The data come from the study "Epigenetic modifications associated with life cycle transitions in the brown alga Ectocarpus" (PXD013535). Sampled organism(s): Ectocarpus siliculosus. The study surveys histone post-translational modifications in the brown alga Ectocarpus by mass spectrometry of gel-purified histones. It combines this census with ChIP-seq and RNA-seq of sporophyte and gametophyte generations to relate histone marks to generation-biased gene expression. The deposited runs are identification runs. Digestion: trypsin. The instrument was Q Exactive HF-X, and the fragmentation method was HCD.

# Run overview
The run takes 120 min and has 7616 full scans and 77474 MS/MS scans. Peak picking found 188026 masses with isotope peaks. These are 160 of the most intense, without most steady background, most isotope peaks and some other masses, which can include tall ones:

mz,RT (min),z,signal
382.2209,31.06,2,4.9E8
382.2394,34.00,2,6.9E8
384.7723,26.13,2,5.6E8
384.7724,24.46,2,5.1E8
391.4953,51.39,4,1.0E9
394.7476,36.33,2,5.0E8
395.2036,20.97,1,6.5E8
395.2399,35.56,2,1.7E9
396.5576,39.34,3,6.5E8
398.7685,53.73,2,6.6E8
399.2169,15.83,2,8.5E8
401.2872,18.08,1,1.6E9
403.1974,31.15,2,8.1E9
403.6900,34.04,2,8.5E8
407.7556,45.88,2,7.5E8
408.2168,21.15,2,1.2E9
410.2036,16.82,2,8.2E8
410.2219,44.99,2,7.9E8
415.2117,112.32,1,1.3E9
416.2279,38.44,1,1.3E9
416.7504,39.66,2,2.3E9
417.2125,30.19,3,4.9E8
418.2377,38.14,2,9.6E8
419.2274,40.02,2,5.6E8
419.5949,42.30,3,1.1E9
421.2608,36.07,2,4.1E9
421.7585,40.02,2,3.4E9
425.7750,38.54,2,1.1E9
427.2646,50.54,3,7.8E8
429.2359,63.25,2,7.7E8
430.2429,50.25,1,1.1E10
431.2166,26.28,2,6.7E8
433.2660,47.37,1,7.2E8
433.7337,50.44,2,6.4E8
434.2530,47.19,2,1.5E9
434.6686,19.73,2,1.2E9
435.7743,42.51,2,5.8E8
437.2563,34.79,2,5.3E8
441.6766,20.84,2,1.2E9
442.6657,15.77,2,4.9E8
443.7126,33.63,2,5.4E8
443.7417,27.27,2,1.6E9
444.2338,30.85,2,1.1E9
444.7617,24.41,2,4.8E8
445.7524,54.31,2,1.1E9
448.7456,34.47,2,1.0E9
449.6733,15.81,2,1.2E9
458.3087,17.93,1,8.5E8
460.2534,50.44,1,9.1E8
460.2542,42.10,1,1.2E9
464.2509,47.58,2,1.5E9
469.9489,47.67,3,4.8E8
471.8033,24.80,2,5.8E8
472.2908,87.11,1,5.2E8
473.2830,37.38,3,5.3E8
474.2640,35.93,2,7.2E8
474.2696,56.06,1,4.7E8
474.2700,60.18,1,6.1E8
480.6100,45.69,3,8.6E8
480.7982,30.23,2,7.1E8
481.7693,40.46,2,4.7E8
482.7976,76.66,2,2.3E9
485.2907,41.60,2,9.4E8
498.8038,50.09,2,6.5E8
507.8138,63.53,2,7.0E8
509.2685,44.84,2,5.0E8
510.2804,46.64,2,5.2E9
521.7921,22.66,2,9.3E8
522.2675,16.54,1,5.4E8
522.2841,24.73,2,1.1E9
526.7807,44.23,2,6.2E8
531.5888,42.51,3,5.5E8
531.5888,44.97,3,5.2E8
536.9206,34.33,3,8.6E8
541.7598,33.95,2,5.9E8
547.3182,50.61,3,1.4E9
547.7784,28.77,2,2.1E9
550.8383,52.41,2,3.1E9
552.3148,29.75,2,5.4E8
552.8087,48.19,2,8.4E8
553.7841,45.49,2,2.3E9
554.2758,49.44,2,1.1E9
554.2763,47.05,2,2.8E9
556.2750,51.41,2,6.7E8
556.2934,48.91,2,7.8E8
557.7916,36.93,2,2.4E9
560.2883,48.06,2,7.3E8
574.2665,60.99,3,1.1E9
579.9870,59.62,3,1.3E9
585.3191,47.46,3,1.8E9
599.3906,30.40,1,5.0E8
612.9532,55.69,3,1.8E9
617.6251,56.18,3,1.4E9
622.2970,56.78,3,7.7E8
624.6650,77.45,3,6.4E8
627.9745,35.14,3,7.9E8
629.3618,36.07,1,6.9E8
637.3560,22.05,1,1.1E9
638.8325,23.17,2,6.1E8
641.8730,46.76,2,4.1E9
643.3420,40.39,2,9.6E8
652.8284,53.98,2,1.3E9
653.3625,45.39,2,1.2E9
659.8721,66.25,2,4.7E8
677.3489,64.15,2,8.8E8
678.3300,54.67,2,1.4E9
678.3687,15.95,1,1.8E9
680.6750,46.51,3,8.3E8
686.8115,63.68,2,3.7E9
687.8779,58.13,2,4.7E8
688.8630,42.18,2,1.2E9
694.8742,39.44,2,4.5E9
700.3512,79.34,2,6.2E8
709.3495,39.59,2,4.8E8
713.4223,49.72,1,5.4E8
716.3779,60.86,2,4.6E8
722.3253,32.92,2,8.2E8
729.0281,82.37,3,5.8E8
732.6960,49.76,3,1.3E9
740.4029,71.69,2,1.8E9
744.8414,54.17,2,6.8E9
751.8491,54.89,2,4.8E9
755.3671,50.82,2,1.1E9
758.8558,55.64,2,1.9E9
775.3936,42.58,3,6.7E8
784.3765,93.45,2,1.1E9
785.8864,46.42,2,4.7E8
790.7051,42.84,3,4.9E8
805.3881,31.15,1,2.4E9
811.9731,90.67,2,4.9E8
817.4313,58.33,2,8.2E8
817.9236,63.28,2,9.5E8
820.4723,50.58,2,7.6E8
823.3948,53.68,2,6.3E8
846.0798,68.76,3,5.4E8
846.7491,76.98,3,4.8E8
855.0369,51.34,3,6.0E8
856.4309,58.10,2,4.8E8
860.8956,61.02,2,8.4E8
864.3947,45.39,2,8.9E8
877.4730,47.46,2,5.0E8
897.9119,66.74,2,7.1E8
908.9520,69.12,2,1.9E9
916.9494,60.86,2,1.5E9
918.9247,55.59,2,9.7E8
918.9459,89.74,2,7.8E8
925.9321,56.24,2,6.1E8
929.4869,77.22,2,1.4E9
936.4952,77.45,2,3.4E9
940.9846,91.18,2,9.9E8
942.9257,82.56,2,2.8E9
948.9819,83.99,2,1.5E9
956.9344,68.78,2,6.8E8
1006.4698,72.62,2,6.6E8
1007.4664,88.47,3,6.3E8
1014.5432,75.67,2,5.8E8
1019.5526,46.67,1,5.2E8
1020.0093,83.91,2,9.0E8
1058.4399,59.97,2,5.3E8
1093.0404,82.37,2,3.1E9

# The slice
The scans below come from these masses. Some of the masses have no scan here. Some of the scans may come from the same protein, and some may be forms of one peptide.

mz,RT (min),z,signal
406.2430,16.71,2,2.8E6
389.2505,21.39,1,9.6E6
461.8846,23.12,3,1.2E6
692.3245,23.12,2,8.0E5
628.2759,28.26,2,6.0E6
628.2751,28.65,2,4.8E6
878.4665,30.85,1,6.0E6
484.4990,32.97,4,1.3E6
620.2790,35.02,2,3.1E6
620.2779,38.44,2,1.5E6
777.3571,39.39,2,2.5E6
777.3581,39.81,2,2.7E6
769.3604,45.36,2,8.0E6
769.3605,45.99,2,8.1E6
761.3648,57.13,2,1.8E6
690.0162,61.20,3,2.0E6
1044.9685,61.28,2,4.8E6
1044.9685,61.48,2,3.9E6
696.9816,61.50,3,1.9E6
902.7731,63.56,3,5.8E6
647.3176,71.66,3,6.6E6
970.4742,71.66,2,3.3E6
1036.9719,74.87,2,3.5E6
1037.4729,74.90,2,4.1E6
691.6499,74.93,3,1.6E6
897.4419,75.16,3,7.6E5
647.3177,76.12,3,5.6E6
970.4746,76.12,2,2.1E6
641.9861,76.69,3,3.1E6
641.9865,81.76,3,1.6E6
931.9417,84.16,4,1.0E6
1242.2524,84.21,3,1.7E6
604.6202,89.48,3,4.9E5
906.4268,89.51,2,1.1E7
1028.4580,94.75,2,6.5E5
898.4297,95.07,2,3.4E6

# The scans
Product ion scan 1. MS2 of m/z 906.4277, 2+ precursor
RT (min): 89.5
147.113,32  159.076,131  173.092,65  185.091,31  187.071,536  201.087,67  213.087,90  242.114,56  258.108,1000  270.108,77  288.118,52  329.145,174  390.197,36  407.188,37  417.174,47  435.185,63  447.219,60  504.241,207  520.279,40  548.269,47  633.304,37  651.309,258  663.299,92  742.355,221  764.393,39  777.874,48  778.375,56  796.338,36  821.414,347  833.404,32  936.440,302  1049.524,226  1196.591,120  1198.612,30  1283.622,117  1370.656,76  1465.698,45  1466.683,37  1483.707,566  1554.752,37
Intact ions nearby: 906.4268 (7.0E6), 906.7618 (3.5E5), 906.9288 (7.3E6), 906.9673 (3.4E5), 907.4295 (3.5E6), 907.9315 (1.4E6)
Suggested sequence: DAAAP(ox)SSFLDGLFGGGGEK
Posterior probability: 90%
Peak labels:
y1: 147.113
y4: 390.197
y5: 447.219
y6: 504.241
y7: 651.309
y8: 764.393
y9: 821.414
y10: 936.440
y11: 1049.524
y12: 1196.591
y13: 1283.622
y14: 1370.656
y15: 1483.707
y15 2+: 742.355
y16: 1554.752
y16 2+: 777.874
b2: 187.071
b3: 258.108
b4: 329.145
y15-H2O: 1465.698
y15-NH3: 1466.683
a2: 159.076
P(ox)S-CO internal: 173.092
AP(ox) internal: 185.091
P(ox)S internal: 201.087
P(ox)SS-H2O internal: 270.108
P(ox)SS internal: 288.118
P(ox)SSF internal: 435.185
P(ox)SSFL internal: 548.269
P(ox)SSFLD internal: 663.299
y16 2+ isotope: 778.375

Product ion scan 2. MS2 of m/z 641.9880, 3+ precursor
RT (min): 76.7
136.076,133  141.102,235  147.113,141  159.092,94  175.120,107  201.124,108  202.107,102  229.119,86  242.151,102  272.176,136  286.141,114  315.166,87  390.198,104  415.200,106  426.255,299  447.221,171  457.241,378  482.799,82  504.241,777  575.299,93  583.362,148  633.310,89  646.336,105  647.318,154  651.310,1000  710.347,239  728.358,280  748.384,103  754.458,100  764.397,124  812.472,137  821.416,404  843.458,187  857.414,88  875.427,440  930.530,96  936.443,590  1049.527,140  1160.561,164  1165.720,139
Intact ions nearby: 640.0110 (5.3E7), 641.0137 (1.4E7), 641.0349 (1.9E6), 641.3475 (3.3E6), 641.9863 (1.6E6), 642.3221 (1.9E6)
Relative to scan 1, the neutral mass is about 112.10 Da heavier. Recurring here: that scan's y4, y5, y6, y7, y8, y9, y10 and y11.
Suggested sequence: KDAAAPSSFLDGLFGGGGEK
Posterior probability: 99%
Peak labels:
y1: 147.113
y4: 390.198
y5: 447.221
y6: 504.241
y7: 651.310
y8: 764.397
y9: 821.416
y10: 936.443
y11: 1049.527
b3: 315.166
b5: 457.241
b8: 728.358
b9: 875.427
b12: 1160.561
b8-H2O: 710.347
b9-H2O: 857.414
LD-CO internal: 201.124
LD internal: 229.119
LDG internal: 286.141

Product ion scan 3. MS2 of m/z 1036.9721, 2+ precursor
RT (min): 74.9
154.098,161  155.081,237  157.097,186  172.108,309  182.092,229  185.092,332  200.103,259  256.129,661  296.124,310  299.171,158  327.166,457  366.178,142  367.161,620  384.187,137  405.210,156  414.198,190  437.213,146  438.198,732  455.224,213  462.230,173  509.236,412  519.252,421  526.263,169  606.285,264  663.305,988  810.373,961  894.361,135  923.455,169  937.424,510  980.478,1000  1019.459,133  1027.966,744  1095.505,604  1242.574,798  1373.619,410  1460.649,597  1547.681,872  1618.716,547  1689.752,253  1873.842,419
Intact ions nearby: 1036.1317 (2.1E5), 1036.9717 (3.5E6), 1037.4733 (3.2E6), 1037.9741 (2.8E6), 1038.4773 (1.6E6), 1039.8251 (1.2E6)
Suggested sequence: QAP(ox)AAASSMFDGLFGSGGGGGSK
Posterior probability: 99%
Peak labels:
y5: 405.210
y6: 462.230
y7: 519.252
y8: 606.285
y9: 663.305
y10: 810.373
y11: 923.455
y12: 980.478
y13: 1095.505
y14: 1242.574
y15: 1373.619
y16: 1460.649
y17: 1547.681
y18: 1618.716
y19: 1689.752
y21: 1873.842
y21 2+: 937.424
b2: 200.103
b4: 384.187
b5: 455.224
b6: 526.263
b2-H2O: 182.092
b3-NH3: 296.124
b4-H2O: 366.178
b4-NH3: 367.161
b5-H2O: 437.213
b5-NH3: 438.198
b6-NH3: 509.236
a2: 172.108
precursor-H2O 2+: 1027.966
AP(ox)-CO internal: 157.097
AP(ox) internal: 185.092
AP(ox)A internal: 256.129
AP(ox)AA internal: 327.166
P(ox)AAAS internal: 414.198

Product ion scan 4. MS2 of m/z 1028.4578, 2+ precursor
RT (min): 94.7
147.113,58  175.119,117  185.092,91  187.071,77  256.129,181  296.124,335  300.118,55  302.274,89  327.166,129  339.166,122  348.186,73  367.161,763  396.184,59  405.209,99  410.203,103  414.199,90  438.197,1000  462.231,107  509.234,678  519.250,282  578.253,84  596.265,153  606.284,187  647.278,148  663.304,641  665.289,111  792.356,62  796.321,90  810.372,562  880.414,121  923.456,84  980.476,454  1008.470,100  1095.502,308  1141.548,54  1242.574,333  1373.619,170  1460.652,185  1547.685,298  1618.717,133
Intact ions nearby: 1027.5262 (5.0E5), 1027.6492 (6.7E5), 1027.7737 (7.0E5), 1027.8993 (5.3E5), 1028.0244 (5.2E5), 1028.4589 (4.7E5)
Compared with scan 3, the neutral mass is about 17.03 Da lighter. The peaks in common include that scan's y11, y12, y13, y14, y15, y16, y17 and y18. Moved by the same mass: scan 3's b4 to 367.161, b5 to 438.197, b6 to 509.234.
Suggested sequence: (pyro)-QAP(ox)AAASSMFDGLFGSGGGGGSK
Posterior probability: 99%
Peak labels:
y1: 147.113
y4: 348.186
y5: 405.209
y6: 462.231
y7: 519.250
y8: 606.284
y9: 663.304
y10: 810.372
y11: 923.456
y12: 980.476
y13: 1095.502
y14: 1242.574
y15: 1373.619
y16: 1460.652
y17: 1547.685
y18: 1618.717
b3: 296.124
b4: 367.161
b5: 438.197
b6: 509.234
b7: 596.265
y10-H2O: 792.356
b7-H2O: 578.253
b8-H2O: 665.289
b9-H2O: 796.321
a4: 339.166
a5: 410.203
AP(ox) internal: 185.092
AP(ox)A internal: 256.129
AP(ox)AA internal: 327.166
P(ox)AAAS internal: 414.199

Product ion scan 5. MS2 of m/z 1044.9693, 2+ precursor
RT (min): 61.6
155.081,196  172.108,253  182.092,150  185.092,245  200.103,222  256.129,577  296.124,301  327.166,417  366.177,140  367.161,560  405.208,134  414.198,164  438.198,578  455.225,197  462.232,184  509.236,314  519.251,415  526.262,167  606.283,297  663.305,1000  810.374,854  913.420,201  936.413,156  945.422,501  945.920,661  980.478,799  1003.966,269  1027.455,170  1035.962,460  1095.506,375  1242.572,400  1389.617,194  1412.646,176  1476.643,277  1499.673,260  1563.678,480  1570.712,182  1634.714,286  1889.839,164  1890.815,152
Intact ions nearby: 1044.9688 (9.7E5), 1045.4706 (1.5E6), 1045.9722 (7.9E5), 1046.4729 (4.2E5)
Against scan 3, the neutral mass is about 15.99 Da heavier. Recurring here: scan 3's y6, y7, y8, y9, y10, y12, y13 and y14. Moved by the same mass: that scan's y15 to 1389.617, y16 to 1476.643, y17 to 1563.678, y18 to 1634.714, y21 to 1889.839.
Suggested sequence: QAP(ox)AAASSM(ox)FDGLFGSGGGGGSK
Posterior probability: 75%
Could also be: something unlisted (confidence 25%)
Peak labels:
y5: 405.208
y6: 462.232
y7: 519.251
y8: 606.283
y9: 663.305
y10: 810.374
y12: 980.478
y13: 1095.506
y14: 1242.572
y15: 1389.617
y16: 1476.643
y17: 1563.678
y18: 1634.714
y21: 1889.839
y21 2+: 945.422
b2: 200.103
b5: 455.225
b6: 526.262
y16-CH4SO: 1412.646
y17-CH4SO: 1499.673
y18-CH4SO: 1570.712
y21-CH4SO 2+: 913.420
y21-H2O 2+: 936.413
b2-H2O: 182.092
b3-NH3: 296.124
b4-H2O: 366.177
b4-NH3: 367.161
b5-NH3: 438.198
b6-NH3: 509.236
a2: 172.108
precursor-H2O 2+: 1035.962
AP(ox) internal: 185.092
AP(ox)A internal: 256.129
AP(ox)AA internal: 327.166
P(ox)AAAS internal: 414.198
y21 2+ isotope: 945.920

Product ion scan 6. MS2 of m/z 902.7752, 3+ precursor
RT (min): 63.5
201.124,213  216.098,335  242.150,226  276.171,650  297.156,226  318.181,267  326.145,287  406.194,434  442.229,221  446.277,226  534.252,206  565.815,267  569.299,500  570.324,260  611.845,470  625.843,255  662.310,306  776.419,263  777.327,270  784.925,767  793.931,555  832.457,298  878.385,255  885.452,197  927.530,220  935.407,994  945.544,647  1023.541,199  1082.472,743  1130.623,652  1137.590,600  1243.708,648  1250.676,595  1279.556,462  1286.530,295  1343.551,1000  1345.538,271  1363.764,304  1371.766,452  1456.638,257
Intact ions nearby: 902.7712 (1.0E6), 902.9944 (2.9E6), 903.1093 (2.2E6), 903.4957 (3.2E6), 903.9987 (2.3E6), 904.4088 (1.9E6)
Suggested sequence: APTTAKPEGGLGGLLGGM(ox)FGTDQQGSDK
Posterior probability: 99%
Peak labels:
y4: 406.194
y5: 534.252
y6: 662.310
y8: 878.385
y9: 935.407
y10: 1082.472
y12: 1286.530
y13: 1343.551
y14: 1456.638
b5: 442.229
b6: 570.324
b11: 1023.541
b13: 1137.590
b13 2+: 569.299
b14: 1250.676
b14 2+: 625.843
b15: 1363.764
y13-CH4SO: 1279.556
a3: 242.150

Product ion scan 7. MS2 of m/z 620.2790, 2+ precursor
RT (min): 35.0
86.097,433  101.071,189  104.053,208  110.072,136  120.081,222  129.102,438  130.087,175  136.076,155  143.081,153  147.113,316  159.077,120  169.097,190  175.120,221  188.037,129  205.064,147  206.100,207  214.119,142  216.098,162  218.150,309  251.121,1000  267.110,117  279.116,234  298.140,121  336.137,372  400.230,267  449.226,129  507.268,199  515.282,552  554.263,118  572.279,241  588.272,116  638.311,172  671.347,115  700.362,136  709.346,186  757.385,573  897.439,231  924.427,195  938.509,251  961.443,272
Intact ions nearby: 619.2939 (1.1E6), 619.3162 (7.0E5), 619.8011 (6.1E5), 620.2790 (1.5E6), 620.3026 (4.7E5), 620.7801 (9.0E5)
Suggested sequence: MFGM(ox)GGGAPAEAK
Posterior probability: 99%
Peak labels:
y1: 147.113
y2: 218.150
y5: 515.282
y8: 700.362
y9: 757.385
y11: 961.443
b2: 279.116
b3: 336.137
y1-H2O: 129.102
y1-NH3: 130.087
y11-CH4SO: 897.439
a2: 251.121
AP internal: 169.097
GM(ox) internal: 205.064
PAE internal: 298.140
immonium M: 104.053
immonium F: 120.081

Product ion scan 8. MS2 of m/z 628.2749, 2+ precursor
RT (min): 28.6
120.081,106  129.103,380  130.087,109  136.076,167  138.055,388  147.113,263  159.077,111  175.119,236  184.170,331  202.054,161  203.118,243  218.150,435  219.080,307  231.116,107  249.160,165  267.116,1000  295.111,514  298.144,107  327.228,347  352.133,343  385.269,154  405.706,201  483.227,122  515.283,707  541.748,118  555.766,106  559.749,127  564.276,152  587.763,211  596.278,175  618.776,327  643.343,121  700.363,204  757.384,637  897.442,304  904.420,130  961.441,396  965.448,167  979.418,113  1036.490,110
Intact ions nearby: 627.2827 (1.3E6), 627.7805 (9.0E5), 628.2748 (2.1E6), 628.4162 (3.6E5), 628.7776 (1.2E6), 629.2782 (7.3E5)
Against scan 7, this peptide measures about 15.99 Da heavier. Shared peaks include scan 7's y1, y2, y5, y8, y9 and y11. Shifted by that mass: scan 7's b2 to 295.111, b3 to 352.133.
Suggested sequence: M(ox)FGM(ox)GGGAPAEAK
Posterior probability: 99%
Peak labels:
y1: 147.113
y2: 218.150
y5: 515.283
y7: 643.343
y8: 700.363
y9: 757.384
y10: 904.420
y11: 961.441
b2: 295.111
b3: 352.133
y1-H2O: 129.103
y1-NH3: 130.087
y11-CH4SO: 897.442
a2: 267.116
precursor-CH4SO 2+: 596.278
immonium F: 120.081

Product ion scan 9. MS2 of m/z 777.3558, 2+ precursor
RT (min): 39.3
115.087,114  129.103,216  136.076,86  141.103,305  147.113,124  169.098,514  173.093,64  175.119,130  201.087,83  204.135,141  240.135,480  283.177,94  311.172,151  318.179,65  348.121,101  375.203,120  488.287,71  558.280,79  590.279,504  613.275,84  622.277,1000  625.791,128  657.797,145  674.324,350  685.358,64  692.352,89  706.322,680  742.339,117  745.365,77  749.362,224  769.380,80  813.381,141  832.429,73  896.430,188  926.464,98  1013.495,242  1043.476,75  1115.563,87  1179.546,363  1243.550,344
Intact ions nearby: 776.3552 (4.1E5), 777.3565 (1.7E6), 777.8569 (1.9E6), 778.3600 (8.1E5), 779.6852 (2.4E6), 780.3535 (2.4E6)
Suggested sequence: AAPAPSM(diox)FGGM(ox)LGGGGK
Posterior probability: 90%
Peak labels:
y1: 147.113
y2: 204.135
y4: 318.179
y5: 375.203
y6: 488.287
y9: 749.362
y10: 896.430
y13: 1243.550
y13 2+: 622.277
y14 2+: 657.797
y15 2+: 706.322
b3: 240.135
b4: 311.172
y1-H2O: 129.103
y10-CH4SO: 832.429
y13-CH4SO: 1179.546
y13-CH4SO 2+: 590.279
y13-H2O 2+: 613.275
y15-CH4SO 2+: 674.324
a2: 115.087
a4: 283.177
precursor-CH4SO 2+: 745.365
AP-CO internal: 141.103
AP internal: 169.098
PSM(diox) internal: 348.121

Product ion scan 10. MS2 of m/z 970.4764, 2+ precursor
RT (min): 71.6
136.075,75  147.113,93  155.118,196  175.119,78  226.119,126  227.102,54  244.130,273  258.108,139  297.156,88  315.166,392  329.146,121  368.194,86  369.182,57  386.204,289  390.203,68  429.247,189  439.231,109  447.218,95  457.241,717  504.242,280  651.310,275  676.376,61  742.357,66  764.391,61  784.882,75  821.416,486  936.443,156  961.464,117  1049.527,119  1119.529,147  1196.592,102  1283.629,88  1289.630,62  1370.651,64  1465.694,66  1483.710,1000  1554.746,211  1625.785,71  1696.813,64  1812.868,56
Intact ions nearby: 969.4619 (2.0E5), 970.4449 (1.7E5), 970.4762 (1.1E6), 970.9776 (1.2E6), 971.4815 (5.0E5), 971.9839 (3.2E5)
Relative to scan 2, this peptide measures about 16.00 Da heavier. Recurring here: that scan's y4, y5, y6, y7, y8, y9, y10 and y11.
Suggested sequence: KDAAAP(ox)SSFLDGLFGGGGEK
Posterior probability: 85%
Could also be: something unlisted (confidence 15%)
Peak labels:
y1: 147.113
y4: 390.203
y5: 447.218
y6: 504.242
y7: 651.310
y8: 764.391
y9: 821.416
y10: 936.443
y11: 1049.527
y12: 1196.592
y13: 1283.629
y14: 1370.651
y15: 1483.710
y15 2+: 742.357
y16: 1554.746
y17: 1625.785
y18: 1696.813
b2: 244.130
b3: 315.166
b4: 386.204
b5: 457.241
b11: 1119.529
b13: 1289.630
y15-H2O: 1465.694
b2-H2O: 226.119
b2-NH3: 227.102
b3-H2O: 297.156
b4-H2O: 368.194
b4-NH3: 369.182
b5-H2O: 439.231
a5: 429.247
precursor-H2O 2+: 961.464
DAA internal: 258.108
DAAA internal: 329.146

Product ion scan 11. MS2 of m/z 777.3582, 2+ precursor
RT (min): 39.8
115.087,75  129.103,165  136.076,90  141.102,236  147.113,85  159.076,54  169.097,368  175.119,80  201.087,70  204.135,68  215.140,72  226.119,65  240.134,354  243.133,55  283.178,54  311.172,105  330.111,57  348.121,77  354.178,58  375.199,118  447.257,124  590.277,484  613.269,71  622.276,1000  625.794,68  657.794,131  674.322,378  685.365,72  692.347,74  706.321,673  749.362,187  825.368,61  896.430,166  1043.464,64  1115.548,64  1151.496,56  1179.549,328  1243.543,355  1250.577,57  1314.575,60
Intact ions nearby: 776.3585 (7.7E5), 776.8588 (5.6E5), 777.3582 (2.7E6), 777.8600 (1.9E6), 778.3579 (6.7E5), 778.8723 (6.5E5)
Same precursor as scan 9 and at about the same time. Shared peaks include that scan's y2, y5, y9, y10, y13, y13 2+, y14 2+ and y15 2+.
Suggested sequence: AAPAPSM(diox)FGGM(ox)LGGGGK
Posterior probability: 90%
Peak labels:
y1: 147.113
y2: 204.135
y5: 375.199
y9: 749.362
y10: 896.430
y13: 1243.543
y13 2+: 622.276
y14: 1314.575
y14 2+: 657.794
y15 2+: 706.321
b3: 240.134
b4: 311.172
y1-H2O: 129.103
y9-CH4SO: 685.365
y13-CH4SO: 1179.549
y13-CH4SO 2+: 590.277
y13-H2O 2+: 613.269
y14-CH4SO: 1250.577
y14-CH4SO 2+: 625.794
y15-CH4SO 2+: 674.322
a2: 115.087
a4: 283.178
AP-CO internal: 141.102
AP internal: 169.097
PSM(diox)-H2O internal: 330.111
PSM(diox) internal: 348.121

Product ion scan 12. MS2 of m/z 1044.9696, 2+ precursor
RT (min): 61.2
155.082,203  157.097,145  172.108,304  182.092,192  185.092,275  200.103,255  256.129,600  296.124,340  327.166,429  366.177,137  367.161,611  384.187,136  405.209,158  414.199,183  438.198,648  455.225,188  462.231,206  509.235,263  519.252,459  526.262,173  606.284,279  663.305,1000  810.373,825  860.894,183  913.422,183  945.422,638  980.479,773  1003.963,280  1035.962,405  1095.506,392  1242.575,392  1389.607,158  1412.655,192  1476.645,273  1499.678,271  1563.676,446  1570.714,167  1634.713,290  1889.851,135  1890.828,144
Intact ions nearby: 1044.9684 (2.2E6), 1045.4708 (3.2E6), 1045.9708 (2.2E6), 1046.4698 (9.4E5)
Against scan 3, this peptide measures about 15.99 Da heavier. The peaks in common include scan 3's y6, y7, y8, y9, y10, y12, y13 and y14. Moved by the same mass, divided by the ion's charge: that scan's y15 to 1389.607, y16 to 1476.645, y17 to 1563.676, y18 to 1634.713, y21 2+ to 945.422.
Suggested sequence: QAP(ox)AAASSM(ox)FDGLFGSGGGGGSK
Posterior probability: 75%
Could also be: something unlisted (confidence 25%)
Peak labels:
y5: 405.209
y6: 462.231
y7: 519.252
y8: 606.284
y9: 663.305
y10: 810.373
y12: 980.479
y13: 1095.506
y14: 1242.575
y15: 1389.607
y16: 1476.645
y17: 1563.676
y18: 1634.713
y21 2+: 945.422
b2: 200.103
b4: 384.187
b5: 455.225
b6: 526.262
y17-CH4SO: 1499.678
y18-CH4SO: 1570.714
y21-CH4SO 2+: 913.422
b2-H2O: 182.092
b3-NH3: 296.124
b4-H2O: 366.177
b4-NH3: 367.161
b5-NH3: 438.198
b6-NH3: 509.235
a2: 172.108
precursor-H2O 2+: 1035.962
AP(ox)-CO internal: 157.097
AP(ox) internal: 185.092
AP(ox)A internal: 256.129
AP(ox)AA internal: 327.166
P(ox)AAAS internal: 414.199

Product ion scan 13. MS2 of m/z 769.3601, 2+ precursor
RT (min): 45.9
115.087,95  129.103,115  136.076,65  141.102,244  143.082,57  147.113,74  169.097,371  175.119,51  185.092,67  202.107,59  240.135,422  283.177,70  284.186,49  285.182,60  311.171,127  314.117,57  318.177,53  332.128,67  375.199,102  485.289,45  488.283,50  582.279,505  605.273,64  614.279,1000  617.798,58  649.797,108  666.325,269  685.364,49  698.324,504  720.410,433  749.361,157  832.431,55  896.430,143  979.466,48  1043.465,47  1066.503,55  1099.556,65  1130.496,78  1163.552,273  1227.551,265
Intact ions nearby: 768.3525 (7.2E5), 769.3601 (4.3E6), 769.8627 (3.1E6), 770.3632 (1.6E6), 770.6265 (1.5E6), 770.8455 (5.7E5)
Relative to scan 9, the neutral mass is about 15.99 Da lighter. Shared peaks include that scan's b3, b4, y1, y4, y5, y6, y9 and y10. Shifted by that mass, divided by the ion's charge: that scan's y13 to 1227.551, y13 2+ to 614.279, y14 2+ to 649.797, y15 2+ to 698.324.
Suggested sequence: AAPAPSM(ox)FGGM(ox)LGGGGK
Posterior probability: 99%
Peak labels:
y1: 147.113
y4: 318.177
y5: 375.199
y6: 488.283
y9: 749.361
y10: 896.430
y11: 1043.465
y12: 1130.496
y13: 1227.551
y13 2+: 614.279
y14 2+: 649.797
y15 2+: 698.324
b2: 143.082
b3: 240.135
b4: 311.171
y1-H2O: 129.103
y9-CH4SO: 685.364
y10-CH4SO: 832.431
y11-CH4SO: 979.466
y12-CH4SO: 1066.503
y13-CH4SO: 1163.552
y13-CH4SO 2+: 582.279
y13-H2O 2+: 605.273
y14-CH4SO 2+: 617.798
y15-CH4SO 2+: 666.325
a2: 115.087
a4: 283.177
AP-CO internal: 141.102
AP internal: 169.097
PS internal: 185.092
PSM(ox)-H2O internal: 314.117
PSM(ox) internal: 332.128

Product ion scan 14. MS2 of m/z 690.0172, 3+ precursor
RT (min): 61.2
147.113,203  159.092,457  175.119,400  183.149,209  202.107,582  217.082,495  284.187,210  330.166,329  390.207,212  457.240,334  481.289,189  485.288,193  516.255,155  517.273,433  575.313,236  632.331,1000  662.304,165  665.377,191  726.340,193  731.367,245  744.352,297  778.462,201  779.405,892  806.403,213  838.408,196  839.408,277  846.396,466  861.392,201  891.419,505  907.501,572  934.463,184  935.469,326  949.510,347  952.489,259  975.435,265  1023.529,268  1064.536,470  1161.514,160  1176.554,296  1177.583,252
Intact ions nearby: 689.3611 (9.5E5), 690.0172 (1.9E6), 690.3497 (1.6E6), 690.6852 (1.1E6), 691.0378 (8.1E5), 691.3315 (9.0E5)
Relative to scan 10, this peptide measures about 128.09 Da heavier. Recurring here: that scan's b5 and y1. Shifted by that mass: scan 10's y5 to 575.313 (y6 here), y6 to 632.331 (y7 here), y7 to 779.405 (y8 here), y9 to 949.510 (y10 here), y10 to 1064.536 (y11 here).
Suggested sequence: KDAAAP(ox)SSFLDGLFGGGGEKK
Posterior probability: 70%
Could also be: something unlisted (confidence 30%)
Peak labels:
y1: 147.113
y6: 575.313
y7: 632.331
y8: 779.405
y8 2+: 390.207
y10: 949.510
y11: 1064.536
y16 2+: 806.403
b5: 457.240
b8: 744.352
b9: 891.419
b12: 1176.554
b8-H2O: 726.340

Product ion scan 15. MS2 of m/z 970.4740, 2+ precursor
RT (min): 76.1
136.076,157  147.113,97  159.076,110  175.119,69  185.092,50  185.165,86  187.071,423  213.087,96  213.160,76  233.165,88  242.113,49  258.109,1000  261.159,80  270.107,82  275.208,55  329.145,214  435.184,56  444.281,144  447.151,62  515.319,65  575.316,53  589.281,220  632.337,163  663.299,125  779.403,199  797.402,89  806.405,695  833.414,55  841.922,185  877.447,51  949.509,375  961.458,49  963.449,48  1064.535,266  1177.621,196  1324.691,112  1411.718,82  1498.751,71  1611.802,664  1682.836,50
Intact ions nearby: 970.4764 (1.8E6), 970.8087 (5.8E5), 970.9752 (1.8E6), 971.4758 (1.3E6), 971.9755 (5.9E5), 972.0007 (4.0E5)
Against scan 1, this peptide measures about 128.09 Da heavier. Shared peaks include scan 1's b2, b3, b4 and y1. Shifted by that mass: scan 1's y5 to 575.316 (y6 here), y6 to 632.337 (y7 here), y7 to 779.403 (y8 here), y9 to 949.509 (y10 here), y10 to 1064.535 (y11 here).
Suggested sequence: DAAAP(ox)SSFLDGLFGGGGEKK
Posterior probability: 90%
Peak labels:
y1: 147.113
y2: 275.208
y6: 575.316
y7: 632.337
y8: 779.403
y10: 949.509
y11: 1064.535
y12: 1177.621
y13: 1324.691
y14: 1411.718
y15: 1498.751
y16: 1611.802
y16 2+: 806.405
y17: 1682.836
y17 2+: 841.922
y18 2+: 877.447
b2: 187.071
b3: 258.109
b4: 329.145
y16-H2O 2+: 797.402
y17-NH3 2+: 833.414
a2: 159.076
AP(ox) internal: 185.092
FL-CO internal: 233.165
FL internal: 261.159
P(ox)SSF internal: 435.184
P(ox)SSFLD internal: 663.299

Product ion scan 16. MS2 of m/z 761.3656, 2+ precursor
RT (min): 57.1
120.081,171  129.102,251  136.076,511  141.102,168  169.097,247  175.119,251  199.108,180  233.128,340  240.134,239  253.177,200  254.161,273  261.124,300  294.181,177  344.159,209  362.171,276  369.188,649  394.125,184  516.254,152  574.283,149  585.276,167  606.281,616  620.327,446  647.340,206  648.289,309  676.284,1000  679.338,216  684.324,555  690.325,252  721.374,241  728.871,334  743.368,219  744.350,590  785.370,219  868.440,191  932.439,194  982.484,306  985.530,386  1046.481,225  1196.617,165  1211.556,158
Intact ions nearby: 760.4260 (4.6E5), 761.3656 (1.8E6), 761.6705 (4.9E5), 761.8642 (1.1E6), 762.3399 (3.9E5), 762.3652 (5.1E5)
Suggested sequence: AAPAPSM(ox)FGGMLGGGGK
Posterior probability: 40%
Could also be: AAPAPSMFGGM(ox)LGGGGK (confidence 20%); something unlisted (confidence 40%)
The site of the modification is ambiguous.
Peak labels, assuming the first:
y13: 1211.556
y13 2+: 606.281
y15 2+: 690.325
b3: 240.134
y1-H2O: 129.102
y13-CH4SO 2+: 574.283
immonium F: 120.081

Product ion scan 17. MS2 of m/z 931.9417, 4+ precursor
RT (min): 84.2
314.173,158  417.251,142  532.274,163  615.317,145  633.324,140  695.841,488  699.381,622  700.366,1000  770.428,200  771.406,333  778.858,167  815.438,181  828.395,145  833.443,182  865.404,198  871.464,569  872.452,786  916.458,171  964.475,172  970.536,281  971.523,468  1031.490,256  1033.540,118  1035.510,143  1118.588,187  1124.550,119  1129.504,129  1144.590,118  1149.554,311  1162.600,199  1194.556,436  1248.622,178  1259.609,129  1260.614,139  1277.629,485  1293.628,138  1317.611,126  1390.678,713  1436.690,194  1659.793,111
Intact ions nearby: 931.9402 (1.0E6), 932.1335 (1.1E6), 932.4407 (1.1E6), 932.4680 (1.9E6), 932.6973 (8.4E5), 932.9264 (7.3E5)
Suggested sequence: AVAEEEEGEKEGGLAGVLSGM(ox)FGAPVYDDEVDTIPK
Posterior probability: 60%
Could also be: something unlisted (confidence 40%)
Peak labels:
y8: 916.458
y9: 1031.490
y10: 1194.556
y11: 1293.628
y12: 1390.678
y12 2+: 695.841
b16 2+: 778.858
b17 2+: 828.395

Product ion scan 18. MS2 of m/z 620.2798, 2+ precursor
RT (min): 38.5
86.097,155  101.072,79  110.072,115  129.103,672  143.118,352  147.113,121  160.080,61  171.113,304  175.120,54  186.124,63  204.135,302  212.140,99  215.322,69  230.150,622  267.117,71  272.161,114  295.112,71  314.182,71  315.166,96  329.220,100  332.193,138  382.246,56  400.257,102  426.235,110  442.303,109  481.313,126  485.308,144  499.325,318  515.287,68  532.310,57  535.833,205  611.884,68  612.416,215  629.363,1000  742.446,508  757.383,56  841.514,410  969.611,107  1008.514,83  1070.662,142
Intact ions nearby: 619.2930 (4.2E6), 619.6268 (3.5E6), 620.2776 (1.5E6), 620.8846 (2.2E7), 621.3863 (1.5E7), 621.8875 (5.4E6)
Same precursor as scan 7, but 4 min later. A modification may sit on another residue here, which would move the fragments between the two sites. The peaks in common include that scan's y1, y5 and y9.
Suggested sequence: M(ox)FGMGGGAPAEAK
Posterior probability: 60%
Could also be: MFGM(ox)GGGAPAEAK (confidence 30%)
The site of the modification is ambiguous.
Peak labels, assuming the first:
y1: 147.113
y5: 515.287
y9: 757.383
b2: 295.112
y1-H2O: 129.103
a2: 267.117

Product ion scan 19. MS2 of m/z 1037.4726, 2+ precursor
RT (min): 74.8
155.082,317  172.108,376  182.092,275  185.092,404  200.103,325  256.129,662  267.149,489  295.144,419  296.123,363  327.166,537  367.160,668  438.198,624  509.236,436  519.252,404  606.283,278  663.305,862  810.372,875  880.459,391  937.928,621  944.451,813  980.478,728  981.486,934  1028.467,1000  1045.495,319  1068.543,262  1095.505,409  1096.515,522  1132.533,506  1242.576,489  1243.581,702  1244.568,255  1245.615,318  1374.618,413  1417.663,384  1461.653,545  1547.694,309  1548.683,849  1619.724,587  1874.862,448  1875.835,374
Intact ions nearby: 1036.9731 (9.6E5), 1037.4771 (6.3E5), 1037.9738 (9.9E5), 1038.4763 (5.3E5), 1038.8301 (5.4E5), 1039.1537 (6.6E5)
Suggested sequence: QAP(ox)AAASSMFDGLFGSGGGGGSK with an M+1 precursor
Posterior probability: 90%
Peak labels:
y7: 519.252
y8: 606.283
y9: 663.305
y10: 810.372
y12: 980.478
y13: 1095.505
y14: 1242.576
b2: 200.103
b2-H2O: 182.092
b3-H2O: 295.144
b3-NH3: 296.123
b4-NH3: 367.160
b5-NH3: 438.198
b6-NH3: 509.236
a2: 172.108
AP(ox) internal: 185.092
AP(ox)A internal: 256.129
AP(ox)AA internal: 327.166
y12 isotope: 981.486
y13 isotope: 1096.515
y14 isotope: 1243.581

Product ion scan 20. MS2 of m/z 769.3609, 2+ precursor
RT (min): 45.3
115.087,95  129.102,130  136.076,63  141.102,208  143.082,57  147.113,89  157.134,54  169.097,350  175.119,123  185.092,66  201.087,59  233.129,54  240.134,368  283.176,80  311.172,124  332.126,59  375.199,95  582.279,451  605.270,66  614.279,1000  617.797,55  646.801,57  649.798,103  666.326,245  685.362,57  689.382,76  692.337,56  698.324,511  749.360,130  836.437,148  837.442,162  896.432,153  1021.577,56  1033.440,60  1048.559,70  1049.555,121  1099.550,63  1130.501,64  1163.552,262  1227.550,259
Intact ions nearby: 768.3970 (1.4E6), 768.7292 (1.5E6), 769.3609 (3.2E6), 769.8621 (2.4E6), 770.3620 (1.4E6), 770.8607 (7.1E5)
The same precursor as scan 13. The peaks in common include scan 13's y5, y9, y10, y12, y13, y13 2+, y14 2+ and y15 2+.
Suggested sequence: AAPAPSM(ox)FGGM(ox)LGGGGK
Posterior probability: 99%
Peak labels:
y1: 147.113
y5: 375.199
y8: 692.337
y9: 749.360
y10: 896.432
y12: 1130.501
y13: 1227.550
y13 2+: 614.279
y14 2+: 649.798
y15 2+: 698.324
b2: 143.082
b3: 240.134
b4: 311.172
y1-H2O: 129.102
y9-CH4SO: 685.362
y13-CH4SO: 1163.552
y13-CH4SO 2+: 582.279
y13-H2O 2+: 605.270
y14-CH4SO 2+: 617.797
y15-CH4SO 2+: 666.326
a2: 115.087
a4: 283.176
AP-CO internal: 141.102
AP internal: 169.097
PS internal: 185.092
PSM(ox) internal: 332.126

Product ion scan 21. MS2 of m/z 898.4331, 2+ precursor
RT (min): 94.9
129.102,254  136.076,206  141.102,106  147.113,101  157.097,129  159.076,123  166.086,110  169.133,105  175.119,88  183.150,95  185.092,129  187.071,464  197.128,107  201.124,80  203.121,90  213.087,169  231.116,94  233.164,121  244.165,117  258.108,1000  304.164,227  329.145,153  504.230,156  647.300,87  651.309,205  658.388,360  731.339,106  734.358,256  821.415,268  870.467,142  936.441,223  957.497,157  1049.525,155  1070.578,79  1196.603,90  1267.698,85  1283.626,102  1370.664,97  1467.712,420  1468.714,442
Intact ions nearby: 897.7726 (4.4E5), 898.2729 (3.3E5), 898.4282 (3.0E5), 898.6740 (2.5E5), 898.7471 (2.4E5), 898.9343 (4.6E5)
Relative to scan 1, the neutral mass is about 15.99 Da lighter. The peaks in common include that scan's y1, y7, y9, y10, y11, y12, y13 and y14. Shifted by that mass, divided by the ion's charge: scan 1's y15 to 1467.712, y15 2+ to 734.358.
Suggested sequence: DAAAPSSFLDGLFGGGGEK
Posterior probability: 99%
Peak labels:
y1: 147.113
y7: 651.309
y9: 821.415
y10: 936.441
y11: 1049.525
y12: 1196.603
y13: 1283.626
y14: 1370.664
y15: 1467.712
y15 2+: 734.358
b2: 187.071
b3: 258.108
b4: 329.145
y1-H2O: 129.102
a2: 159.076
PS-CO internal: 157.097
PS internal: 185.092
PSSFLD internal: 647.300
y15 isotope: 1468.714

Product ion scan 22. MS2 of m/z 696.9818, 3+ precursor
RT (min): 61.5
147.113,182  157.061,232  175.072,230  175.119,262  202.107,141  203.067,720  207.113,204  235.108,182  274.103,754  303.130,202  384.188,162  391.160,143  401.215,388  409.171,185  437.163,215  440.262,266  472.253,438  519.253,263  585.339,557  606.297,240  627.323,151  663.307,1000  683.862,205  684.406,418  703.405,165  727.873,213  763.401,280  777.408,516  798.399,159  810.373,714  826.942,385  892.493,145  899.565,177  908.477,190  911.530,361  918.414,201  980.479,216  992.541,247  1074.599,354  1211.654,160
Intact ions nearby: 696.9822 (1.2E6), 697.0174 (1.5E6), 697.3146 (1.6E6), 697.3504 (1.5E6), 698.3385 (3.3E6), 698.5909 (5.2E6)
Suggested sequence: QAP(ox)AAASSM(ox)FDGLFGSGGGGGSK
Posterior probability: 35%
Could also be: something unlisted (confidence 65%)
Peak labels:
y1: 147.113
y7: 519.253
y9: 663.307
y10: 810.373
y12: 980.479
b4: 384.188

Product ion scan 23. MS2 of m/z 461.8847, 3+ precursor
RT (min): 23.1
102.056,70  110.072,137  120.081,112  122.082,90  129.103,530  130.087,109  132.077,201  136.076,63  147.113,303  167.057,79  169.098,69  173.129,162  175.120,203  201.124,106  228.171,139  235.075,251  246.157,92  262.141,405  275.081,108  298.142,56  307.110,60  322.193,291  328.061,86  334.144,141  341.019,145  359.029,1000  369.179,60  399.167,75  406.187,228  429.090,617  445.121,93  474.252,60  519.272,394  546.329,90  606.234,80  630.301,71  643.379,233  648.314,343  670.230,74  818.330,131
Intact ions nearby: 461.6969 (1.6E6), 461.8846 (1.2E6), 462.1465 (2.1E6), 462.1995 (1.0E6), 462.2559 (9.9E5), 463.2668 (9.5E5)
Suggested sequence: M(ox)FGM(ox)GGGAPAEAKK
Posterior probability: 90%
Peak labels:
y1: 147.113
y5: 546.329
y6: 643.379
y6 2+: 322.193
b7: 670.230
y1-H2O: 129.103
y1-NH3: 130.087
b7-CH4SO: 606.234
immonium E: 102.056
immonium F: 120.081

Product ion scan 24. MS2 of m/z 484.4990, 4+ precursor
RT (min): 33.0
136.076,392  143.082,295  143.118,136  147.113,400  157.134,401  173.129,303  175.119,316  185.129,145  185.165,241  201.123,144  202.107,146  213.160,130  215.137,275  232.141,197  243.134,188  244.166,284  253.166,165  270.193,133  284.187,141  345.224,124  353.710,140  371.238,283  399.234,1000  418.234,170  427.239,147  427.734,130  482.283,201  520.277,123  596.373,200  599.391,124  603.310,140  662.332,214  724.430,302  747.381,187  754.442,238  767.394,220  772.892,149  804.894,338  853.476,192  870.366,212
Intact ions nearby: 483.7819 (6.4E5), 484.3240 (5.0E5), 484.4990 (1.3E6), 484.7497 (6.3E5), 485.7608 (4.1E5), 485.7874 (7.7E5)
Suggested sequence: AAALDAVKEEM(ox)KETTSPK
Posterior probability: 90%
Peak labels:
y1: 147.113
y2: 244.166
y6: 662.332
y13 2+: 747.381
y14 2+: 804.894
b2: 143.082
y14-CH4SO 2+: 772.892

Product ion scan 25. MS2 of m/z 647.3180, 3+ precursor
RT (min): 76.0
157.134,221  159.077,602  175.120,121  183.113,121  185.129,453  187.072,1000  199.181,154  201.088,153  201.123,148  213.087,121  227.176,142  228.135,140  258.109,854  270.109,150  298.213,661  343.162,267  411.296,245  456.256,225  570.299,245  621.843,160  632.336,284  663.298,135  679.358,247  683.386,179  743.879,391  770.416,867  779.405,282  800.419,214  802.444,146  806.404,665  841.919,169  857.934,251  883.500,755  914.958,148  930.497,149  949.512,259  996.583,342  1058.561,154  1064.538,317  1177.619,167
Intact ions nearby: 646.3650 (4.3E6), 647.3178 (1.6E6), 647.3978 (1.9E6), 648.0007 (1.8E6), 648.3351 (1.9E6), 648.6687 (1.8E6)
Suggested sequence: DAAAP(ox)SSFLDGLFGGGGEKK
Posterior probability: 35%
Could also be: something unlisted (confidence 65%)
Peak labels:
y7: 632.336
y8: 779.405
y10: 949.512
y11: 1064.538
y12: 1177.619
y16 2+: 806.404
y17 2+: 841.919
b2: 187.072
b3: 258.109
a2: 159.077
AAP(ox)S internal: 343.162
P(ox)SSFLD internal: 663.298

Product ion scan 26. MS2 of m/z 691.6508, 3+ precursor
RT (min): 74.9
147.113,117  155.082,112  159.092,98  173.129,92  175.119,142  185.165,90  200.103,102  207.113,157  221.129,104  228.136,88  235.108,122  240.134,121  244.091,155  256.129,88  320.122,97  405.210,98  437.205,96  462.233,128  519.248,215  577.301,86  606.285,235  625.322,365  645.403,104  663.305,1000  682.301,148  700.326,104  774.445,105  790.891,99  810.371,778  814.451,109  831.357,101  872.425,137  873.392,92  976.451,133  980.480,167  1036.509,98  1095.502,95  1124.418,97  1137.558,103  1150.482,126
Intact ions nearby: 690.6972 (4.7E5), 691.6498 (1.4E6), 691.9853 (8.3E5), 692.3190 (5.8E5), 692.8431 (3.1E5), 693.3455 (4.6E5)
The same neutral mass as scan 3, at another charge and at about the same time. A modification may sit on another residue here, which would move the fragments between the two sites. The peaks in common include scan 3's y5, y6, y7, y8, y9, y10, y12 and y13.
Suggested sequence: QAPAAASSM(ox)FDGLFGSGGGGGSK
Posterior probability: 99%
Peak labels:
y1: 147.113
y5: 405.210
y6: 462.233
y7: 519.248
y8: 606.285
y9: 663.305
y10: 810.371
y12: 980.480
y13: 1095.502
b2: 200.103
b9: 831.357
b12: 1150.482
APA internal: 240.134
FDG internal: 320.122

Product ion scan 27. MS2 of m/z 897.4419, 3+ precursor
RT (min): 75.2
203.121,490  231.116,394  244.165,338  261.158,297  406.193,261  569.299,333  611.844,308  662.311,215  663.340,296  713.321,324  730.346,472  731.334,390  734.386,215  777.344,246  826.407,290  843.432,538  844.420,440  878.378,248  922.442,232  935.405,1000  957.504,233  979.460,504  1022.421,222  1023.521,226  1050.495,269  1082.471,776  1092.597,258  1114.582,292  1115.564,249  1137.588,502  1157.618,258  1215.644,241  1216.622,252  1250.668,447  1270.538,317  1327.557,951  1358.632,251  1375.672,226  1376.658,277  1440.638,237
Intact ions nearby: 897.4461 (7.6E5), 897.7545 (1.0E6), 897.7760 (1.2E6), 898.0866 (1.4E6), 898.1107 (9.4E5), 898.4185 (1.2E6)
Against scan 6, this peptide measures about 16.00 Da lighter. Recurring here: that scan's b13, b13 2+, b14, y4, y6, y8, y9 and y10. Shifted by that mass: that scan's y12 to 1270.538, y13 to 1327.557, y14 to 1440.638.
Suggested sequence: APTTAKPEGGLGGLLGGMFGTDQQGSDK
Posterior probability: 90%
Peak labels:
y4: 406.193
y6: 662.311
y7: 777.344
y8: 878.378
y9: 935.405
y10: 1082.471
y12: 1270.538
y13: 1327.557
y14: 1440.638
b13: 1137.588
b13 2+: 569.299
b14: 1250.668
b21 2+: 957.504

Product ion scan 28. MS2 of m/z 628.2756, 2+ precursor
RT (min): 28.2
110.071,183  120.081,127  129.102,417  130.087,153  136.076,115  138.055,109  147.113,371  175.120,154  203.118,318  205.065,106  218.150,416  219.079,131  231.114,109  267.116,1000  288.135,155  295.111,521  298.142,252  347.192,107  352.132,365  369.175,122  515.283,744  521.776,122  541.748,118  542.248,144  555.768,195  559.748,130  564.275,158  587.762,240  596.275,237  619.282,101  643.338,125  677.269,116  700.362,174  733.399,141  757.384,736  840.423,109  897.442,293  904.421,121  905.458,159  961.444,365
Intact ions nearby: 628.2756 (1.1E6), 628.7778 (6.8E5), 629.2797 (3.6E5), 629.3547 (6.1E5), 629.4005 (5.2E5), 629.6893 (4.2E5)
Same precursor as scan 8 and at about the same time. Shared peaks include scan 8's y1, y2, y5, y7, y8, y9, y10 and y11.
Suggested sequence: M(ox)FGM(ox)GGGAPAEAK
Posterior probability: 99%
Peak labels:
y1: 147.113
y2: 218.150
y3: 347.192
y5: 515.283
y7: 643.338
y8: 700.362
y9: 757.384
y10: 904.421
y11: 961.444
b2: 295.111
b3: 352.132
y1-H2O: 129.102
y1-NH3: 130.087
y10-CH4SO: 840.423
y11-CH4SO: 897.442
b2-CH4SO: 231.114
b3-CH4SO: 288.135
b8-CH4SO: 677.269
a2: 267.116
precursor-CH4SO 2+: 596.275
GM(ox) internal: 205.065
PAE internal: 298.142
APAE internal: 369.175
immonium F: 120.081

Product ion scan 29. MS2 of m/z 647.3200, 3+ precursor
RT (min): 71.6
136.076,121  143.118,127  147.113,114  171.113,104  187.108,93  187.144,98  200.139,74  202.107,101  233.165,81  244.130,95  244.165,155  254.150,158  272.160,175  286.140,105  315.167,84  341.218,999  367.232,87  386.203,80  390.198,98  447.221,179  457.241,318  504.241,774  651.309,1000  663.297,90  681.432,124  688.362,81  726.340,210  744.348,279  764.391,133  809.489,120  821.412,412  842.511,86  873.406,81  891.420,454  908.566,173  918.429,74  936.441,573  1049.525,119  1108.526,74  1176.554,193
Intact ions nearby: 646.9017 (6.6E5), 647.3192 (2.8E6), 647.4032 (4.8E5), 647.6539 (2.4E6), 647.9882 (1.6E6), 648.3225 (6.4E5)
The same neutral mass as scan 10, at another charge and at about the same time. Shared peaks include that scan's y4, y5, y6, y7, y8, y9, y10 and y11.
Suggested sequence: KDAAAP(ox)SSFLDGLFGGGGEK
Posterior probability: 70%
Could also be: something unlisted (confidence 30%)
Peak labels:
y1: 147.113
y4: 390.198
y5: 447.221
y6: 504.241
y7: 651.309
y8: 764.391
y9: 821.412
y10: 936.441
y11: 1049.525
b2: 244.130
b3: 315.167
b4: 386.203
b5: 457.241
b8: 744.348
b9: 891.420
b12: 1176.554
y10-H2O: 918.429
b8-H2O: 726.340
b9-H2O: 873.406
GL-CO internal: 143.118
GL internal: 171.113
LDG internal: 286.140
P(ox)SSFLD internal: 663.297

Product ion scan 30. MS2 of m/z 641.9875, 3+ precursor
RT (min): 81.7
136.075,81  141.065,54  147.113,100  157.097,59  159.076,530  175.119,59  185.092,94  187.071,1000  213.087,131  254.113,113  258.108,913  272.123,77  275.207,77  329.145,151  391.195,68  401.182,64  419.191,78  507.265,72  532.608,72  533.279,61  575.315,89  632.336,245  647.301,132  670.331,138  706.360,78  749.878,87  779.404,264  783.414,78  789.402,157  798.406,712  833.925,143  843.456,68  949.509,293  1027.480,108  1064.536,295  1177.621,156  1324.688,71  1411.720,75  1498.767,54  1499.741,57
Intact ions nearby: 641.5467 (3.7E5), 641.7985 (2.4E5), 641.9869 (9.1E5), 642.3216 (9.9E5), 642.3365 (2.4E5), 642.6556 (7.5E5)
Relative to scan 15, the neutral mass is about 15.99 Da lighter. Recurring here: scan 15's y6, y7, y8, y10, y11, y12, y13 and y14. Shifted by that mass, divided by the ion's charge: that scan's y16 2+ to 798.406, y17 2+ to 833.925.
Suggested sequence: DAAAPSSFLDGLFGGGGEKK
Posterior probability: 99%
Peak labels:
y1: 147.113
y2: 275.207
y6: 575.315
y7: 632.336
y8: 779.404
y10: 949.509
y11: 1064.536
y12: 1177.621
y13: 1324.688
y14: 1411.720
y14 2+: 706.360
y15 2+: 749.878
y16 2+: 798.406
y17 2+: 833.925
b2: 187.071
b3: 258.108
b4: 329.145
y16-H2O 2+: 789.402
a2: 159.076
PS-CO internal: 157.097
PS internal: 185.092
PSS-H2O internal: 254.113
PSS internal: 272.123
PSSF internal: 419.191
PSSFLD internal: 647.301

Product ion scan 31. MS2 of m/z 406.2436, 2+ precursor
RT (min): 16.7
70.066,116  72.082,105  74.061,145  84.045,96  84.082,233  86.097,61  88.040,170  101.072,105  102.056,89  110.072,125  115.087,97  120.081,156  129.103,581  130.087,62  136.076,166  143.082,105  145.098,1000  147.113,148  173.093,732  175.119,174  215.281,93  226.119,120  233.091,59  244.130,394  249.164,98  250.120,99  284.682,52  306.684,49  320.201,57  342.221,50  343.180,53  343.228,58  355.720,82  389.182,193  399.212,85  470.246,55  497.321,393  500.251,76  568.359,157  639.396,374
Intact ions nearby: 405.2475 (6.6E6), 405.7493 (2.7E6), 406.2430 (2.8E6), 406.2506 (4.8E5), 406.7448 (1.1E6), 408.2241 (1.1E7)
Suggested sequence: TAAAPRPK
Posterior probability: 99%
Peak labels:
y1: 147.113
y4: 497.321
y4 2+: 249.164
y5: 568.359
y5 2+: 284.682
y6: 639.396
y6 2+: 320.201
y7 2+: 355.720
b2: 173.093
b3: 244.130
y1-H2O: 129.103
y1-NH3: 130.087
b3-H2O: 226.119
a1: 74.061
a2: 145.098
AA-CO internal: 115.087
AA internal: 143.082
immonium P: 70.066
immonium K-NH3: 84.082

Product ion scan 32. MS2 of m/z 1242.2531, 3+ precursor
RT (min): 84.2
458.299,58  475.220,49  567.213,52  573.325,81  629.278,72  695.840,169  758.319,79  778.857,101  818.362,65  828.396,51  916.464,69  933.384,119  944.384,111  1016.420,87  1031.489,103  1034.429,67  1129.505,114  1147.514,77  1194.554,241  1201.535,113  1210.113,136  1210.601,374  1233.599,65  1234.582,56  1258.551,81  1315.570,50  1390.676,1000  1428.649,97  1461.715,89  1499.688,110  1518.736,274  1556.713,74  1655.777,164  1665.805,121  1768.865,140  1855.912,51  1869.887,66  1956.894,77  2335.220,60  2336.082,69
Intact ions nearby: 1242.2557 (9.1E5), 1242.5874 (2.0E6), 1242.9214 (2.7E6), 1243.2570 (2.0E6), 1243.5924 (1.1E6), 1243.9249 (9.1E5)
Suggested sequence: AVAEEEEGEKEGGLAGVLSGM(ox)FGAPVYDDEVDTIPK
Posterior probability: 99%
Peak labels:
y4: 458.299
y5: 573.325
y8: 916.464
y9: 1031.489
y10: 1194.554
y12: 1390.676
y12 2+: 695.840
y13: 1461.715
y14: 1518.736
y15: 1665.805
y18: 1956.894
b6: 629.278
b7: 758.319
b9: 944.384
b11: 1201.535
b12: 1258.551
b13: 1315.570
b14: 1428.649
b15: 1499.688
b16: 1556.713
b16 2+: 778.857
b17: 1655.777
b17 2+: 828.396
b18: 1768.865
b19: 1855.912
PVYD internal: 475.220

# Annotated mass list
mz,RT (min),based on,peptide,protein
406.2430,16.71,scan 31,TAAAPRPK,ZNF598/HEL2 PAH domain-containing protein (D7G5E7)
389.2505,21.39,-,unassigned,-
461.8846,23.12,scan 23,M(ox)FGM(ox)GGGAPAEAKK,ZNF598/HEL2 PAH domain-containing protein (D7G5E7)
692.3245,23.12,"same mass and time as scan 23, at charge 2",M(ox)FGM(ox)GGGAPAEAKK,ZNF598/HEL2 PAH domain-containing protein (D7G5E7)
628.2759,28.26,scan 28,M(ox)FGM(ox)GGGAPAEAK,ZNF598/HEL2 PAH domain-containing protein (D7G5E7)
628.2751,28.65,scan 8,M(ox)FGM(ox)GGGAPAEAK,ZNF598/HEL2 PAH domain-containing protein (D7G5E7)
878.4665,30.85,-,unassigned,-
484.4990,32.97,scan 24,AAALDAVKEEM(ox)KETTSPK,ZNF598/HEL2 PAH domain-containing protein (D7G5E7)
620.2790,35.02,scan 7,MFGM(ox)GGGAPAEAK,ZNF598/HEL2 PAH domain-containing protein (D7G5E7)
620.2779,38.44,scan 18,M(ox)FGMGGGAPAEAK (site uncertain),ZNF598/HEL2 PAH domain-containing protein (D7G5E7)
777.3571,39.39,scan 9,AAPAPSM(diox)FGGM(ox)LGGGGK,ZNF598/HEL2 PAH domain-containing protein (D7G5E7)
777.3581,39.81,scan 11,AAPAPSM(diox)FGGM(ox)LGGGGK,ZNF598/HEL2 PAH domain-containing protein (D7G5E7)
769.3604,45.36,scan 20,AAPAPSM(ox)FGGM(ox)LGGGGK,ZNF598/HEL2 PAH domain-containing protein (D7G5E7)
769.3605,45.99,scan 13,AAPAPSM(ox)FGGM(ox)LGGGGK,ZNF598/HEL2 PAH domain-containing protein (D7G5E7)
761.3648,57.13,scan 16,AAPAPSM(ox)FGGMLGGGGK (only a guess),"ZNF598/HEL2 PAH domain-containing protein (D7G5E7), if the peptide is right"
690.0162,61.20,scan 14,KDAAAP(ox)SSFLDGLFGGGGEKK (uncertain),"ZNF598/HEL2 PAH domain-containing protein (D7G5E7), if the peptide is right"
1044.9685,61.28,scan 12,QAP(ox)AAASSM(ox)FDGLFGSGGGGGSK (uncertain),"ZNF598/HEL2 PAH domain-containing protein (D7G5E7), if the peptide is right"
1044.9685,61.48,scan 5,QAP(ox)AAASSM(ox)FDGLFGSGGGGGSK (uncertain),"ZNF598/HEL2 PAH domain-containing protein (D7G5E7), if the peptide is right"
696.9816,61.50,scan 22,QAP(ox)AAASSM(ox)FDGLFGSGGGGGSK (only a guess),"ZNF598/HEL2 PAH domain-containing protein (D7G5E7), if the peptide is right"
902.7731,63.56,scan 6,APTTAKPEGGLGGLLGGM(ox)FGTDQQGSDK,ZNF598/HEL2 PAH domain-containing protein (D7G5E7)
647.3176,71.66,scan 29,KDAAAP(ox)SSFLDGLFGGGGEK (uncertain),"ZNF598/HEL2 PAH domain-containing protein (D7G5E7), if the peptide is right"
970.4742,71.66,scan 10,KDAAAP(ox)SSFLDGLFGGGGEK,ZNF598/HEL2 PAH domain-containing protein (D7G5E7)
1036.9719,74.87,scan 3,QAP(ox)AAASSMFDGLFGSGGGGGSK,ZNF598/HEL2 PAH domain-containing protein (D7G5E7)
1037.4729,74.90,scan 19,QAP(ox)AAASSMFDGLFGSGGGGGSK with an M+1 precursor,ZNF598/HEL2 PAH domain-containing protein (D7G5E7)
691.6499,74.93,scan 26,QAPAAASSM(ox)FDGLFGSGGGGGSK,ZNF598/HEL2 PAH domain-containing protein (D7G5E7)
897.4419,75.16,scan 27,APTTAKPEGGLGGLLGGMFGTDQQGSDK,ZNF598/HEL2 PAH domain-containing protein (D7G5E7)
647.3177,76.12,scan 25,DAAAP(ox)SSFLDGLFGGGGEKK (only a guess),"ZNF598/HEL2 PAH domain-containing protein (D7G5E7), if the peptide is right"
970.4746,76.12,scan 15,DAAAP(ox)SSFLDGLFGGGGEKK,ZNF598/HEL2 PAH domain-containing protein (D7G5E7)
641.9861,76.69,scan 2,KDAAAPSSFLDGLFGGGGEK,ZNF598/HEL2 PAH domain-containing protein (D7G5E7)
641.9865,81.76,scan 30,DAAAPSSFLDGLFGGGGEKK,ZNF598/HEL2 PAH domain-containing protein (D7G5E7)
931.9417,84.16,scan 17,AVAEEEEGEKEGGLAGVLSGM(ox)FGAPVYDDEVDTIPK (uncertain),"ZNF598/HEL2 PAH domain-containing protein (D7G5E7), if the peptide is right"
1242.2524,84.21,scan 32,AVAEEEEGEKEGGLAGVLSGM(ox)FGAPVYDDEVDTIPK,ZNF598/HEL2 PAH domain-containing protein (D7G5E7)
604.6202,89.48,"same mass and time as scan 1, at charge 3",DAAAP(ox)SSFLDGLFGGGGEK,ZNF598/HEL2 PAH domain-containing protein (D7G5E7)
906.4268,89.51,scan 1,DAAAP(ox)SSFLDGLFGGGGEK,ZNF598/HEL2 PAH domain-containing protein (D7G5E7)
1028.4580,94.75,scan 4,(pyro)-QAP(ox)AAASSMFDGLFGSGGGGGSK,ZNF598/HEL2 PAH domain-containing protein (D7G5E7)
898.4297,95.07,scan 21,DAAAPSSFLDGLFGGGGEK,ZNF598/HEL2 PAH domain-containing protein (D7G5E7)

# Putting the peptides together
- Scans 1, 2, 3, 4, 6, 7, 8, 9, 10, 11, 13, 15, 18, 19, 20, 21, 23, 24, 26, 27, 28, 30, 31 and 32: 11 peptides of ZNF598/HEL2 PAH domain-containing protein (Esi_0638_0005, D7G5E7). These scans cover residues 394-411, 414-449, 463-498, 529-549, 575-597, 624-640 and 667-680 of its 1003 residues. Scans 5, 12, 14, 16, 17, 22, 25 and 29 may belong here too.